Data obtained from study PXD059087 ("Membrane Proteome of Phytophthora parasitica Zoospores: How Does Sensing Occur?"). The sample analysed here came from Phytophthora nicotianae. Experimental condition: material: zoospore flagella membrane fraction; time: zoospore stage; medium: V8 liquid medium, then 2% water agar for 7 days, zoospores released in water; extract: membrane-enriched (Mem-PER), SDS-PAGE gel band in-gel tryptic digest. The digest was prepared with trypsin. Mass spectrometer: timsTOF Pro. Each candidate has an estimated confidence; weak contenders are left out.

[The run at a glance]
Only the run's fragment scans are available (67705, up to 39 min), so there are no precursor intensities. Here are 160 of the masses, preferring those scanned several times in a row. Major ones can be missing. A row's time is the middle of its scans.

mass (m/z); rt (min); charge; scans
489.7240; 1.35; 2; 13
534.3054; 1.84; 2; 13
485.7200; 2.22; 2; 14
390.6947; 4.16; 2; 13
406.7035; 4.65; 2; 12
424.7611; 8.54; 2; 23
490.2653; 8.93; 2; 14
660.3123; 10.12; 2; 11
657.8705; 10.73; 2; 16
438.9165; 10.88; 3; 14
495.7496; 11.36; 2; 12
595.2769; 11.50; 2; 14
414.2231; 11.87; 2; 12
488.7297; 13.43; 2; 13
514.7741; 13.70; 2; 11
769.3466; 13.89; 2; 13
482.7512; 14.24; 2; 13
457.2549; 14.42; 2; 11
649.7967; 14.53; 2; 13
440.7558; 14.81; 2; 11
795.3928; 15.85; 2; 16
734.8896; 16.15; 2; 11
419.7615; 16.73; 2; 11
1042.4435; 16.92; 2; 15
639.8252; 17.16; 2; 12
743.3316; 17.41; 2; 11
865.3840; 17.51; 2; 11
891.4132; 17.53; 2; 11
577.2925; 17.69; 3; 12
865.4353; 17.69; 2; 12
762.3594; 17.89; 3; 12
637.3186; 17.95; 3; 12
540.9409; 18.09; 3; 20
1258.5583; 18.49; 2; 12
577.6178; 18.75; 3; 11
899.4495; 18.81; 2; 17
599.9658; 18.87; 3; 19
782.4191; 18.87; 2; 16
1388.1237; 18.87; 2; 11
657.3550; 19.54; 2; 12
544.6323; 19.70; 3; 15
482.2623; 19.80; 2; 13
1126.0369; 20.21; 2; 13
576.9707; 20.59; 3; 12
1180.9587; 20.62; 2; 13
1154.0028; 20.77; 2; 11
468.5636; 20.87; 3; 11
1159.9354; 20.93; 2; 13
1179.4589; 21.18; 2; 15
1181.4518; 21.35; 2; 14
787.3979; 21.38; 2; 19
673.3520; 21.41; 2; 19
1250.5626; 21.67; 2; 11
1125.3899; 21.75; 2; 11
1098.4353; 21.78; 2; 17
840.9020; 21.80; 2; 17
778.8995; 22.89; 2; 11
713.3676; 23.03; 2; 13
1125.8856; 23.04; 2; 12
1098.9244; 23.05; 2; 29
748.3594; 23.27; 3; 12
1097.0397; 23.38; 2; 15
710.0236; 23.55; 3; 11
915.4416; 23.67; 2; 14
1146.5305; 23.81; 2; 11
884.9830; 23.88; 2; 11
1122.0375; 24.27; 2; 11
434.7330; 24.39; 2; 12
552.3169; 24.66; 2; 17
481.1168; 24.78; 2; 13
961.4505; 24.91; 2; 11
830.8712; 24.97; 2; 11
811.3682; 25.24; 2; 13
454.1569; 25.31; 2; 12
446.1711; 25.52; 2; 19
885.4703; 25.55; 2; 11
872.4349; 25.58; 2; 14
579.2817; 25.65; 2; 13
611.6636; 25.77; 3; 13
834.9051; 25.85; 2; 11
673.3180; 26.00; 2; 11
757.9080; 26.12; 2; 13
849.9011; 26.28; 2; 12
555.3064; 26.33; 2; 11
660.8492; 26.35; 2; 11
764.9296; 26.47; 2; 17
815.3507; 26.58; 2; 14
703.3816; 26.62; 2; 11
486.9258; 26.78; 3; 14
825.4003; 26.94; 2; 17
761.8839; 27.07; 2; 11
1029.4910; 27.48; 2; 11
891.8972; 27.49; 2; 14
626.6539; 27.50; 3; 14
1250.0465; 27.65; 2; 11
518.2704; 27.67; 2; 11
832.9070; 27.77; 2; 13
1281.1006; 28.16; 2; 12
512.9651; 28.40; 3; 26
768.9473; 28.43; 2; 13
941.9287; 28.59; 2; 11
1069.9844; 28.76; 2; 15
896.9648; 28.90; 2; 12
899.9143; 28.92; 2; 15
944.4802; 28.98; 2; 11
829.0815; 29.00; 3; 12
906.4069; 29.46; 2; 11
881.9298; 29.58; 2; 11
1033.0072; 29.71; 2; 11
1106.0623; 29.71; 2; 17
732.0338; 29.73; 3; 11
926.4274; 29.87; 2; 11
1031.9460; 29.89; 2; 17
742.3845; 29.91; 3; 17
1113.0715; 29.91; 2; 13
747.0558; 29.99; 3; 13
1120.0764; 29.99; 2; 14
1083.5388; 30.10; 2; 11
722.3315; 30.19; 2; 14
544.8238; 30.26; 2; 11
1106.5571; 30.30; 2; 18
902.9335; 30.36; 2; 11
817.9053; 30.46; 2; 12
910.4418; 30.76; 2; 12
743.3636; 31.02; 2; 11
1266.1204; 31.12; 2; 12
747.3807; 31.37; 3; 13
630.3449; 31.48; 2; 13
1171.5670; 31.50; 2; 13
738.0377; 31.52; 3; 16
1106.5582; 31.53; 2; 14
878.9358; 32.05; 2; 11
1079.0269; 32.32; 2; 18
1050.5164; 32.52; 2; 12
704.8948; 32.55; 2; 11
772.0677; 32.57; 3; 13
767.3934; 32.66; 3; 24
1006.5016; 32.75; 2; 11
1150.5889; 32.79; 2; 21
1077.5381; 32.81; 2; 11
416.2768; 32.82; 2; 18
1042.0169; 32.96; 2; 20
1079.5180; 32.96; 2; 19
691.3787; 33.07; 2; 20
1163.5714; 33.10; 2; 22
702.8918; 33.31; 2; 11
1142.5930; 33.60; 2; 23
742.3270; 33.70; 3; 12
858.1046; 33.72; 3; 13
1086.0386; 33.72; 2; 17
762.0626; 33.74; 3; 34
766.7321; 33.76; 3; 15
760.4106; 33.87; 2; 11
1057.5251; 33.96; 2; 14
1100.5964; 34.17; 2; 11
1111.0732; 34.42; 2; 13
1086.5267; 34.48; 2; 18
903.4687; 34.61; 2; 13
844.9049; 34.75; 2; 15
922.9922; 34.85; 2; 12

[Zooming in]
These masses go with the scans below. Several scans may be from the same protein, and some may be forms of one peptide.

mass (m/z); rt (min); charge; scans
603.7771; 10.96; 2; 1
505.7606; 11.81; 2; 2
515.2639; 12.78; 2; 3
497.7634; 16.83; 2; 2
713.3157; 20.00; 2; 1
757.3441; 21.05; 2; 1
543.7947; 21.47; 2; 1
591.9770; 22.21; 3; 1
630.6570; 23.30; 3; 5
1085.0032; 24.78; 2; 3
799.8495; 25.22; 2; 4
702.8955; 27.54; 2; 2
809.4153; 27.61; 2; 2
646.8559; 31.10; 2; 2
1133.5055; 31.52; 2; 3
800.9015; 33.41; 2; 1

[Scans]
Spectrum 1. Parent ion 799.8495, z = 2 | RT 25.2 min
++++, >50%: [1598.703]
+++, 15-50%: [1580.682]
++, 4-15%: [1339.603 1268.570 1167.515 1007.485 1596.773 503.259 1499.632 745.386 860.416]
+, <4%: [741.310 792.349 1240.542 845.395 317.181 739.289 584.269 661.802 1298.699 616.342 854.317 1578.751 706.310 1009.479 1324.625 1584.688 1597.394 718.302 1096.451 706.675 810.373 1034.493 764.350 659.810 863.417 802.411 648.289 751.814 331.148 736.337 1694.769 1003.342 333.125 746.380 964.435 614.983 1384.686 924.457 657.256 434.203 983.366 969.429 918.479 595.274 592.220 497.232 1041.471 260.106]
Best match: VC[Carbamidomethyl]ATC[Carbamidomethyl]FDEIGEAAR (near certain, 99%)
From: FYVE-type domain-containing protein (L917_14262, W2KPL2)
Interpreted peaks:
parent 1598.70
y12 1339.60
y11 1268.57
y10 1167.52
y9 1007.49
y5 503.26
y13 1499.63
y7 745.39
y8 860.42
y13-H2O²⁺ 741.31
b6 739.29
y10²⁺ 584.27
y6 616.34
b7 854.32
b9 1096.45
b3 331.15
int(C[Carbamidomethyl]AT) 333.13
b8 983.37
b5 592.22
b2 260.11

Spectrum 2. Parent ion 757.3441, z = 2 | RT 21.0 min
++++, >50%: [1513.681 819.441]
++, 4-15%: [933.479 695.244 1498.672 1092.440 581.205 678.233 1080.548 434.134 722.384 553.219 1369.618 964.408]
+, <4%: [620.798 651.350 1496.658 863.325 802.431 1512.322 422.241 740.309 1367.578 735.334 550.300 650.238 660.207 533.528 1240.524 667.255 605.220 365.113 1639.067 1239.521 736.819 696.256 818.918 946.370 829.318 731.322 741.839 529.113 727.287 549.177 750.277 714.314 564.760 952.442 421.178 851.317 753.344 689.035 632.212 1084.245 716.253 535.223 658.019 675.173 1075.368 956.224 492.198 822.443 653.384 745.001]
Best match: SGEC[Carbamidomethyl]FNPATGAFQK (near certain, 99%)
From: WD repeat-containing protein 44 (AM588_10008273, A0A0W8DRX4)
Interpreted peaks:
parent 1513.68
y8 819.44
y9 933.48
b6 695.24
b11 1092.44
b5 581.21
y10 1080.55
b4 434.13
y7 722.38
y12 1369.62
y11²⁺ 620.80
y6 651.35
b8 863.33
y3 422.24
b13 1367.58
y5 550.30
b12 M+1 1240.52
a6 667.26
b12 1239.52
b9-H2O 946.37

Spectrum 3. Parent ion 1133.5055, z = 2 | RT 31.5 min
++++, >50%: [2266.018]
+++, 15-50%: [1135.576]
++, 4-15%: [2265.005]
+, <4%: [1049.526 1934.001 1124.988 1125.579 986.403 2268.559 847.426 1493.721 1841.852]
Best match: DPEGDC[Carbamidomethyl]VNVTTDAEFQEALR (toss-up, 60%); or something unlisted (toss-up, 40%)
From: PB1 domain-containing protein (L917_20156, W2K415), if the peptide is right
Interpreted peaks:
parent-NH3²⁺ 1124.99
b9 986.40
y13 1493.72

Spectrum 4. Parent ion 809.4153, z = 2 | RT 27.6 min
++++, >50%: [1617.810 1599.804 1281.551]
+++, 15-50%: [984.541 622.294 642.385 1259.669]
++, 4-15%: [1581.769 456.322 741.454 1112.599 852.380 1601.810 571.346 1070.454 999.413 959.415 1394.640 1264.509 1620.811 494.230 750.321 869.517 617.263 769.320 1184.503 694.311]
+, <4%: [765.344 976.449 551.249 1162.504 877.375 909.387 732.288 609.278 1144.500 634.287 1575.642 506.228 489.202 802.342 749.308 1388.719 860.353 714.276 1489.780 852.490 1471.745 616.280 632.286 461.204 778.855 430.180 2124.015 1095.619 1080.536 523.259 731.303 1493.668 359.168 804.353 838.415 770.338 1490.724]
Best match: QTEFQDQVADPLVK (near certain, 99%)
From: PB1 domain-containing protein (L917_20156, W2K415)
Interpreted peaks:
y9 984.54
y6 642.39
y11 1259.67
y4 456.32
y7 741.45
y10 1112.60
y5 571.35
b8-NH3 959.42
y8 869.52
b5-NH3 617.26
b8 976.45
b10 1162.50
b7 877.38
b6-NH3 732.29
b10-H2O 1144.50
b5 634.29
b4 506.23
b4-NH3 489.20
b6 749.31
y12 1388.72
b7-NH3 860.35
y13 1489.78
y8-NH3 852.49
y13-H2O 1471.75
b5-H2O 616.28
b6-H2O 731.30

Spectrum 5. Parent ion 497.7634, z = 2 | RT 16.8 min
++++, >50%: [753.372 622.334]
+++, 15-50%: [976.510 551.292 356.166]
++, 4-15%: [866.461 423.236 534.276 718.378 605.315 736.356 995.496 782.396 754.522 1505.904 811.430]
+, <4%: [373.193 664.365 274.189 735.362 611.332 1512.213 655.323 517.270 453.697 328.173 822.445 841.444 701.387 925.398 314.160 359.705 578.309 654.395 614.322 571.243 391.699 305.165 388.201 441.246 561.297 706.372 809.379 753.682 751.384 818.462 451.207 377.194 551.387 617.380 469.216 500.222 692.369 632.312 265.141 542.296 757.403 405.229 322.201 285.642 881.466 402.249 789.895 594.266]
Best match: QLMAQTFR (near certain, 98%)
From: PB1 domain-containing protein (L917_20156, W2K415)
Interpreted peaks:
y6 753.37
y5 622.33
y4 551.29
b3-NH3 356.17
y7 866.46
y3 423.24
y4-NH3 534.28
y5-NH3 605.32
y6-NH3 736.36
b3 373.19
y6-H2O 735.36
b6-H2O 655.32
y2-NH3 305.17
y6²⁺ 377.19
y3-H2O 405.23

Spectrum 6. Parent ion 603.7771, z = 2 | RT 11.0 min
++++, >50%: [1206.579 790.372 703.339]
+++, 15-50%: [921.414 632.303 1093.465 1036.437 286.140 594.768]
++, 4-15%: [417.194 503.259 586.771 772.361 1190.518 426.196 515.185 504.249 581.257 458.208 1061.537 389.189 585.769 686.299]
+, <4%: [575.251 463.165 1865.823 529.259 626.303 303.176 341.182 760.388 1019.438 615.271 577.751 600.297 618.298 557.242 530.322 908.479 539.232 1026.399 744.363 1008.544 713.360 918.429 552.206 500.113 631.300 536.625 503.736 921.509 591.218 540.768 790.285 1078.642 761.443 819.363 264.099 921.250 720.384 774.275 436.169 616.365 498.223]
Best match: LGDMSAEEAQR (near certain, 99%)
From: FYVE-type domain-containing protein (L917_14262, W2KPL2)
Interpreted peaks:
y7 790.37
y6 703.34
y8 921.41
y5 632.30
y10 1093.47
y9 1036.44
b3 286.14
parent-H2O²⁺ 594.77
y4 503.26
y7-H2O 772.36
b6 575.25
y2 303.18
y5-NH3 615.27
b6-H2O 557.24

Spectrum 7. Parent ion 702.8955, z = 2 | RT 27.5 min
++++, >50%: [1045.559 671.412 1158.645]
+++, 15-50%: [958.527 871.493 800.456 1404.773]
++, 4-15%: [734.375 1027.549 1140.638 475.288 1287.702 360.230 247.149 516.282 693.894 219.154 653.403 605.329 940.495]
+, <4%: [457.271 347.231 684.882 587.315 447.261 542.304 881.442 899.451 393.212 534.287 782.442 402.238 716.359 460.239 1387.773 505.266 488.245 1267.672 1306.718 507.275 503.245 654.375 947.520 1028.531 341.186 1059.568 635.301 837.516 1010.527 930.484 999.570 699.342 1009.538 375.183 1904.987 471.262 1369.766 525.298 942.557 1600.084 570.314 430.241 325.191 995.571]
Best match: VFLSSAEPVQSLK (near certain, 99%)
From: PB1 domain-containing protein (L917_20156, W2K415)
Interpreted peaks:
y10 1045.56
y6 671.41
y11 1158.65
y9 958.53
y8 871.49
y7 800.46
parent 1404.77
b7 734.38
y10-H2O 1027.55
y11-H2O 1140.64
y4 475.29
y12-H2O 1287.70
b3 360.23
b2 247.15
b5-H2O 516.28
parent-H2O²⁺ 693.89
a2 219.15
y6-H2O 653.40
b6 605.33
y3 347.23
b6-H2O 587.32
b4 447.26
y7-H2O 782.44
b7-H2O 716.36
y10-NH3 1028.53
int(PVQ) 325.19

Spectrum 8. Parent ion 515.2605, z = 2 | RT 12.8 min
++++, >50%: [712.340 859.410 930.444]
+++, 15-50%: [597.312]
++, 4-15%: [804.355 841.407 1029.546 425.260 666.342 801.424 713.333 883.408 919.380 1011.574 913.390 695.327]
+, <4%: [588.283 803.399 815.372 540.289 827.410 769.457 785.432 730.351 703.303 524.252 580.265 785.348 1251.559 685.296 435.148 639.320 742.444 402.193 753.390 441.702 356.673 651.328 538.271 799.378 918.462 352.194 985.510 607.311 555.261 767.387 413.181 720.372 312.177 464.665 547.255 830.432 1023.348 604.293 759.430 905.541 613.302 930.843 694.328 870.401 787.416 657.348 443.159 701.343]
Best match: VAFN[Deamidated]GDIHR (near certain, 99%)
From: PB1 domain-containing protein (L917_20156, W2K415)
Interpreted peaks:
y6 712.34
y7 859.41
y8 930.44
y5 597.31
y7-H2O 841.41
y3 425.26
y4 540.29
y6²⁺ 356.67
y2 312.18
y6-H2O 694.33

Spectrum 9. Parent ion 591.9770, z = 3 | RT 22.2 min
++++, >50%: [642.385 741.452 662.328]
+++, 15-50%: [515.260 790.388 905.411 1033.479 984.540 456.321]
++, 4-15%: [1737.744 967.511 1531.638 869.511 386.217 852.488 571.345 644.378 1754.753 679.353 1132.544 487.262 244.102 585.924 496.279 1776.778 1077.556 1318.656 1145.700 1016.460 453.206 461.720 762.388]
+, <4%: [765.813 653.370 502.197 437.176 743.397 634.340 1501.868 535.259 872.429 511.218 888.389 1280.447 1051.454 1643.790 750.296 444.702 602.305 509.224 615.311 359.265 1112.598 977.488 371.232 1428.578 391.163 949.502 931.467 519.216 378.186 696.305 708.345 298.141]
Compared with scan 4, the neutral mass is about 156.09 Da heavier. Shared peaks include scan 4's y4, y5, y6, y7, y8, y9 and y10. Moved by the same mass: scan 4's b4 to 662.33 (b5 here), b5 to 790.39 (b6 here), b6 to 905.41 (b7 here), b7 to 1033.48 (b8 here), b8 to 1132.54 (b9 here).
Best match: RQTEFQDQVADPLVK (near certain, 99%)
From: PB1 domain-containing protein (L917_20156, W2K415)
Interpreted peaks:
y6 642.39
y7 741.45
b5 662.33
b4 515.26
b6 790.39
b7 905.41
b8 1033.48
y9 984.54
y4 456.32
y9-NH3 967.51
y8 869.51
b3 386.22
y8-NH3 852.49
y5 571.35
b9 1132.54
a4 487.26
b8-NH3 1016.46
b7²⁺ 453.21
a6 762.39
b7-NH3 888.39
b7-NH3²⁺ 444.70
y3 359.27
y10 1112.60
y7²⁺ 371.23
int(FQD) 391.16

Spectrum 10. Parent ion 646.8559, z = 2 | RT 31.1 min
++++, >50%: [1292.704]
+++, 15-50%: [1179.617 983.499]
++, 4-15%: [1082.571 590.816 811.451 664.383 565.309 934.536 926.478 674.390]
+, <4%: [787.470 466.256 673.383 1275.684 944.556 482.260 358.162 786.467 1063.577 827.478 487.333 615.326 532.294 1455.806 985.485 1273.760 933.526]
Best match: LPVGDFVVQYR (near certain, 99%)
From: PB1 domain-containing protein (L917_20156, W2K415)
Interpreted peaks:
parent 1292.70
y10 1179.62
y8 983.50
y9 1082.57
y6 811.45
y5 664.38
y4 565.31
y7 926.48
b5 482.26
b8 827.48

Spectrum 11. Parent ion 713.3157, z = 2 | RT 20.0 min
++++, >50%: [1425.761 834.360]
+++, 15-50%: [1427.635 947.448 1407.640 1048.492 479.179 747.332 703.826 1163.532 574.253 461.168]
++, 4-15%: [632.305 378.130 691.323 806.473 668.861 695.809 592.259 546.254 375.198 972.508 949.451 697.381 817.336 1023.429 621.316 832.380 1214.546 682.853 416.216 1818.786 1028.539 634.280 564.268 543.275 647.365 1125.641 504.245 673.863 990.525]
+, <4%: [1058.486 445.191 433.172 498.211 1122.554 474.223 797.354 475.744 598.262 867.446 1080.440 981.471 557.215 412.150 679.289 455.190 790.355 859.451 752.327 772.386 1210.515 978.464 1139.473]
Best match: DFDTLSDQEAER (near certain, 99%)
From: Uncharacterized protein (L915_08191, W2GWL8)
Interpreted peaks:
y7 834.36
y8 947.45
y9 1048.49
b4 479.18
y6 747.33
y10 1163.53
b5-H2O 574.25
b4-H2O 461.17
y5 632.31
b3 378.13
b5 592.26
y3 375.20
y7-NH3 817.34
a5 564.27
y4 504.25
y8²⁺ 474.22
b6 679.29

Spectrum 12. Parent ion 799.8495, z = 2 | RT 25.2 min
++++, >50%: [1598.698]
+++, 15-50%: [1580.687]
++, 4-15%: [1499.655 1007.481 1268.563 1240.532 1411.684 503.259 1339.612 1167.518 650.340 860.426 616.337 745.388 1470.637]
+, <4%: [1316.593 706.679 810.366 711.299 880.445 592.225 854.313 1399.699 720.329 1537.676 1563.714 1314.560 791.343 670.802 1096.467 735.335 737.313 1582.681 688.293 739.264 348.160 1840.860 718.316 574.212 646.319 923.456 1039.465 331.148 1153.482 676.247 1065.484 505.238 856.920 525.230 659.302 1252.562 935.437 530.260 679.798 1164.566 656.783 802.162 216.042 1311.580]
The same precursor as scan 1 and at about the same time. Shared peaks include that scan's y6, y7, y8, y9, y10, y11, y12 and y13.
Best match: VC[Carbamidomethyl]ATC[Carbamidomethyl]FDEIGEAAR (near certain, 99%)
From: FYVE-type domain-containing protein (L917_14262, W2KPL2)
Interpreted peaks:
parent 1598.70
y13 1499.66
y9 1007.48
y11 1268.56
y5 503.26
y12 1339.61
y10 1167.52
y8 860.43
y6 616.34
y7 745.39
b5 592.23
b7 854.31
parent-NH3²⁺ 791.34
b9 1096.47
b5-H2O 574.21
b3 331.15
b10 1153.48
Apparently also in the isolation window: DATASDDIDDIEYR/2 at m/z 799.85, with b7 676.25, y6 810.37, y7 923.46, y10 1240.53, y11 1311.58

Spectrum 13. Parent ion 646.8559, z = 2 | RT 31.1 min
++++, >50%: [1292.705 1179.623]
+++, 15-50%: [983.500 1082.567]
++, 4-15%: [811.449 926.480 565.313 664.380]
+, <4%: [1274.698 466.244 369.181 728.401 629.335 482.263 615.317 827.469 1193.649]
The same precursor as scan 10 and at about the same time. Recurring here: scan 10's b8, y4, y5, y6, y7, y8, y9 and y10.
Best match: LPVGDFVVQYR (near certain, 99%)
From: PB1 domain-containing protein (L917_20156, W2K415)
Interpreted peaks:
parent 1292.71
y10 1179.62
y8 983.50
y9 1082.57
y6 811.45
y7 926.48
y4 565.31
y5 664.38
y3 466.24
int(PVGD) 369.18
b7 728.40
b6 629.34
b5 482.26
int(PVGDFV) 615.32
b8 827.47

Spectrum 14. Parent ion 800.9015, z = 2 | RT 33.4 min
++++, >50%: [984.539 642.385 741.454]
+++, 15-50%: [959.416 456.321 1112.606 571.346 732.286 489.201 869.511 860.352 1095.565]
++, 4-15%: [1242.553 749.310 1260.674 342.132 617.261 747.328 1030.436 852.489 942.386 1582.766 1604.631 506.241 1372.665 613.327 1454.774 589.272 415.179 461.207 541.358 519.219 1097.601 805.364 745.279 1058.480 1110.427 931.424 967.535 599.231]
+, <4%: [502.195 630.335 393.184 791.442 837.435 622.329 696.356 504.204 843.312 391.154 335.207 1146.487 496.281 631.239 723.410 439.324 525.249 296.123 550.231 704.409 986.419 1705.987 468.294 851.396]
Against scan 4, this peptide measures about 17.03 Da lighter. Shared peaks include scan 4's y4, y5, y6, y7, y8, y9 and y10. Moved by the same mass: that scan's b4 to 489.20, b5 to 617.26, b6 to 732.29, b7 to 860.35, b8 to 959.42.
Best match: [Gln->pyro-Glu]-QTEFQDQVADPLVK (near certain, 99%)
From: PB1 domain-containing protein (L917_20156, W2K415)
Interpreted peaks:
y9 984.54
y6 642.39
y7 741.45
b8 959.42
y4 456.32
y10 1112.61
y5 571.35
b6 732.29
b4 489.20
y8 869.51
b7 860.35
y10-NH3 1095.57
b3 342.13
b5 617.26
y8-NH3 852.49
b8-NH3 942.39
a4 461.21
int(FQDQ) 519.22
a8 931.42
y11²⁺ 630.34
b7-NH3 843.31

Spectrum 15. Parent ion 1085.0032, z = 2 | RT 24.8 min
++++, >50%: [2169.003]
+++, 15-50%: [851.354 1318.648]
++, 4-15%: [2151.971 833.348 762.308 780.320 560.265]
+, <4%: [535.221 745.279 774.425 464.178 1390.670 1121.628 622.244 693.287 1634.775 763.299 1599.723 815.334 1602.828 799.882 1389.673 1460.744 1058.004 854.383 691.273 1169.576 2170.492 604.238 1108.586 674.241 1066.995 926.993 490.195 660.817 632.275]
Best match: DSNFASSAAPNM[Oxidation]SVTLDQAAR (very likely, 90%)
From: PB1 domain-containing protein (L917_20156, W2K415)
Interpreted peaks:
parent 2169.00
b9 851.35
y12 1318.65
b9-H2O 833.35
b8-H2O 762.31
b8 780.32
b5 535.22
y7 774.43
b4 464.18
b6 622.24
y16 1634.78
b8-NH3 763.30
y13 1389.67
y14 1460.74
b7-H2O 691.27
b6-H2O 604.24

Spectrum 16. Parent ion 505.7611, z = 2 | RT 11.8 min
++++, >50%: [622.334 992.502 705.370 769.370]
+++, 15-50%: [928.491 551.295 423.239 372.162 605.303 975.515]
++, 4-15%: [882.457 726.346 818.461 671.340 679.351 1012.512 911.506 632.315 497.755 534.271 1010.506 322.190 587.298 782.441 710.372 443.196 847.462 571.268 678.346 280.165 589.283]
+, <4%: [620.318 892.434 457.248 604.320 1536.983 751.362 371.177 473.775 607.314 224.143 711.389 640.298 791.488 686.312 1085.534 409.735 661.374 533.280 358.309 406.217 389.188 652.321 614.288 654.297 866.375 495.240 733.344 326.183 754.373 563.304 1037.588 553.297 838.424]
Compared with scan 5, the neutral mass is about 16.00 Da heavier. Shared peaks include that scan's y3, y4 and y5. Moved by the same mass: scan 5's b3 to 389.19, y6 to 769.37, y7 to 882.46.
Best match: QLM[Oxidation]AQTFR (near certain, 99%)
From: PB1 domain-containing protein (L917_20156, W2K415)
Interpreted peaks:
y5 622.33
y6-CH4SO 705.37
y6 769.37
y4 551.30
y3 423.24
b3-NH3 372.16
y5-NH3 605.30
y7 882.46
y7-CH4SO 818.46
y4-NH3 534.27
y2 322.19
b4-NH3 443.20
y5-H2O 604.32
y6-H2O 751.36
b3-H2O 371.18
b2-H2O 224.14
y4-H2O 533.28
b3 389.19

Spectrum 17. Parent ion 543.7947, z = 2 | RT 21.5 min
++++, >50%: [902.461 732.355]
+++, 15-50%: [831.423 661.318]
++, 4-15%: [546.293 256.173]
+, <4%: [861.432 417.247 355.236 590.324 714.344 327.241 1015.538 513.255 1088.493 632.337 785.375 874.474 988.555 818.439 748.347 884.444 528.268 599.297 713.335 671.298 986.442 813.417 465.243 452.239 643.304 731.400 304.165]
Best match: AIAVADELER (near certain, 99%)
From: FYVE-type domain-containing protein (L917_14262, W2KPL2)
Interpreted peaks:
y8 902.46
y6 732.36
y7 831.42
y5 661.32
y4 546.29
y3 417.25
b4 355.24
y6-H2O 714.34
a4 327.24
y9 1015.54
y8-H2O 884.44
y7-H2O 813.42
y5-H2O 643.30
y2 304.17

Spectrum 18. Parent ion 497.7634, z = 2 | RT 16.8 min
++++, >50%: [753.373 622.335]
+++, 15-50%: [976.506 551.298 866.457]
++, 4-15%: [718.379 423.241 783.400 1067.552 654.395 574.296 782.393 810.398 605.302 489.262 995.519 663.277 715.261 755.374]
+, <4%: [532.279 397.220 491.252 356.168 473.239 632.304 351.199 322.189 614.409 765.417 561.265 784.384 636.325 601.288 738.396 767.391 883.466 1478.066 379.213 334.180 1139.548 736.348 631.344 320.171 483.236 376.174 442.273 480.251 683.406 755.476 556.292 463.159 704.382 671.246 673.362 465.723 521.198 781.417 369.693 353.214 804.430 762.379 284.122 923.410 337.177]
Same precursor as scan 5 and at about the same time. The peaks in common include scan 5's y3, y4, y5, y6 and y7.
Best match: QLMAQTFR (near certain, 99%)
From: PB1 domain-containing protein (L917_20156, W2K415)
Interpreted peaks:
y6 753.37
y5 622.34
y4 551.30
y7 866.46
y3 423.24
y5-NH3 605.30
b3-NH3 356.17
y2 322.19
y6-NH3 736.35

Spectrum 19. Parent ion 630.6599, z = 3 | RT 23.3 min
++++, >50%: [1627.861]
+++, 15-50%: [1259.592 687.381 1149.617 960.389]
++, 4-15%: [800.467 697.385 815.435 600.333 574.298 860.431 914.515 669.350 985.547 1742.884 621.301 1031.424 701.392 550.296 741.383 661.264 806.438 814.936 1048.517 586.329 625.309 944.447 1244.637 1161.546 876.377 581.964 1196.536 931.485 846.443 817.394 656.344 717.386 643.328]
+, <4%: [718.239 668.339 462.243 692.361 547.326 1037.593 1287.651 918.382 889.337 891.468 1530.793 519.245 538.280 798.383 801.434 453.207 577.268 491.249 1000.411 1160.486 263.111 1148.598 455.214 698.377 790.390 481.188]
Best match: no confident match
Several fragments fit a peptide of similar m/z: LYANLISQPSR/2 at m/z 631.35, with y5 574.30, y6 687.38, y7 800.47, y9 985.55, y10 1148.60

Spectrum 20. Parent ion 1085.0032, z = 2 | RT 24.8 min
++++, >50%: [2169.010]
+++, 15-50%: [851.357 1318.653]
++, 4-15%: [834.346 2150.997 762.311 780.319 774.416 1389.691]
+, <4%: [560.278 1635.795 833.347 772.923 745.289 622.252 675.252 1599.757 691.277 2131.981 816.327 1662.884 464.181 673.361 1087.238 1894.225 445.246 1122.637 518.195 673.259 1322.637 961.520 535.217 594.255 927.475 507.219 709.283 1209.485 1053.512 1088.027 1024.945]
Same precursor as scan 15 and at about the same time. The peaks in common include that scan's b4, b5, b6, b8, b9, y7, y12 and y13.
Best match: DSNFASSAAPNM[Oxidation]SVTLDQAAR (near certain, 99%)
From: PB1 domain-containing protein (L917_20156, W2K415)
Interpreted peaks:
parent 2169.01
b9 851.36
y12 1318.65
b8-H2O 762.31
b8 780.32
y7 774.42
y13 1389.69
y5 560.28
b9-H2O 833.35
b6 622.25
b7-H2O 691.28
b4 464.18
y6 673.36
y4 445.25
b5-NH3 518.20
b5 535.22
a6 594.26
a5 507.22
b7 709.28
b12 1209.49

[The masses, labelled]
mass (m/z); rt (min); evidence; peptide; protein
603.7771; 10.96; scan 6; LGDMSAEEAQR; FYVE-type domain-containing protein (W2KPL2)
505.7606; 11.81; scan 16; QLM[Oxidation]AQTFR; PB1 domain-containing protein (W2K415)
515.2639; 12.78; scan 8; VAFN[Deamidated]GDIHR; PB1 domain-containing protein (W2K415)
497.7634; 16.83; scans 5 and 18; QLMAQTFR; PB1 domain-containing protein (W2K415)
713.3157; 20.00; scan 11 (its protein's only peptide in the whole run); DFDTLSDQEAER; Uncharacterized protein (W2GWL8) (rests on one peptide)
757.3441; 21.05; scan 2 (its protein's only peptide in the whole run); SGEC[Carbamidomethyl]FNPATGAFQK; WD repeat-containing protein 44 (A0A0W8DRX4) (rests on one peptide)
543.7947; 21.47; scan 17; AIAVADELER; FYVE-type domain-containing protein (W2KPL2)
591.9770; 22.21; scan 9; RQTEFQDQVADPLVK; PB1 domain-containing protein (W2K415)
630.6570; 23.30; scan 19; unknown; -
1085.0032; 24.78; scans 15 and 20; DSNFASSAAPNM[Oxidation]SVTLDQAAR; PB1 domain-containing protein (W2K415)
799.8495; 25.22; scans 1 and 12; VC[Carbamidomethyl]ATC[Carbamidomethyl]FDEIGEAAR; FYVE-type domain-containing protein (W2KPL2)
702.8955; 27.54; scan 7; VFLSSAEPVQSLK; PB1 domain-containing protein (W2K415)
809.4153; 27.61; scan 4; QTEFQDQVADPLVK; PB1 domain-containing protein (W2K415)
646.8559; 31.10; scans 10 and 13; LPVGDFVVQYR; PB1 domain-containing protein (W2K415)
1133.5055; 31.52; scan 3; DPEGDC[Carbamidomethyl]VNVTTDAEFQEALR (uncertain); PB1 domain-containing protein (W2K415), if the peptide is right
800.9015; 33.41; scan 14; [Gln->pyro-Glu]-QTEFQDQVADPLVK; PB1 domain-containing protein (W2K415)

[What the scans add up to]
- Scans 1, 6, 12 and 17: 3 peptides of FYVE-type domain-containing protein (L917_14262, W2KPL2). These scans cover residues 111-121, 225-238 and 392-401 of its 415 residues.
- Scans 4, 5, 7, 8, 9, 10, 13, 14, 15, 16, 18 and 20: 7 peptides of PB1 domain-containing protein (L917_20156, W2K415). These scans cover residues 10-18, 33-51, 72-84, 91-105 and 124-144 of its 282 residues. Scan 3 may belong here too.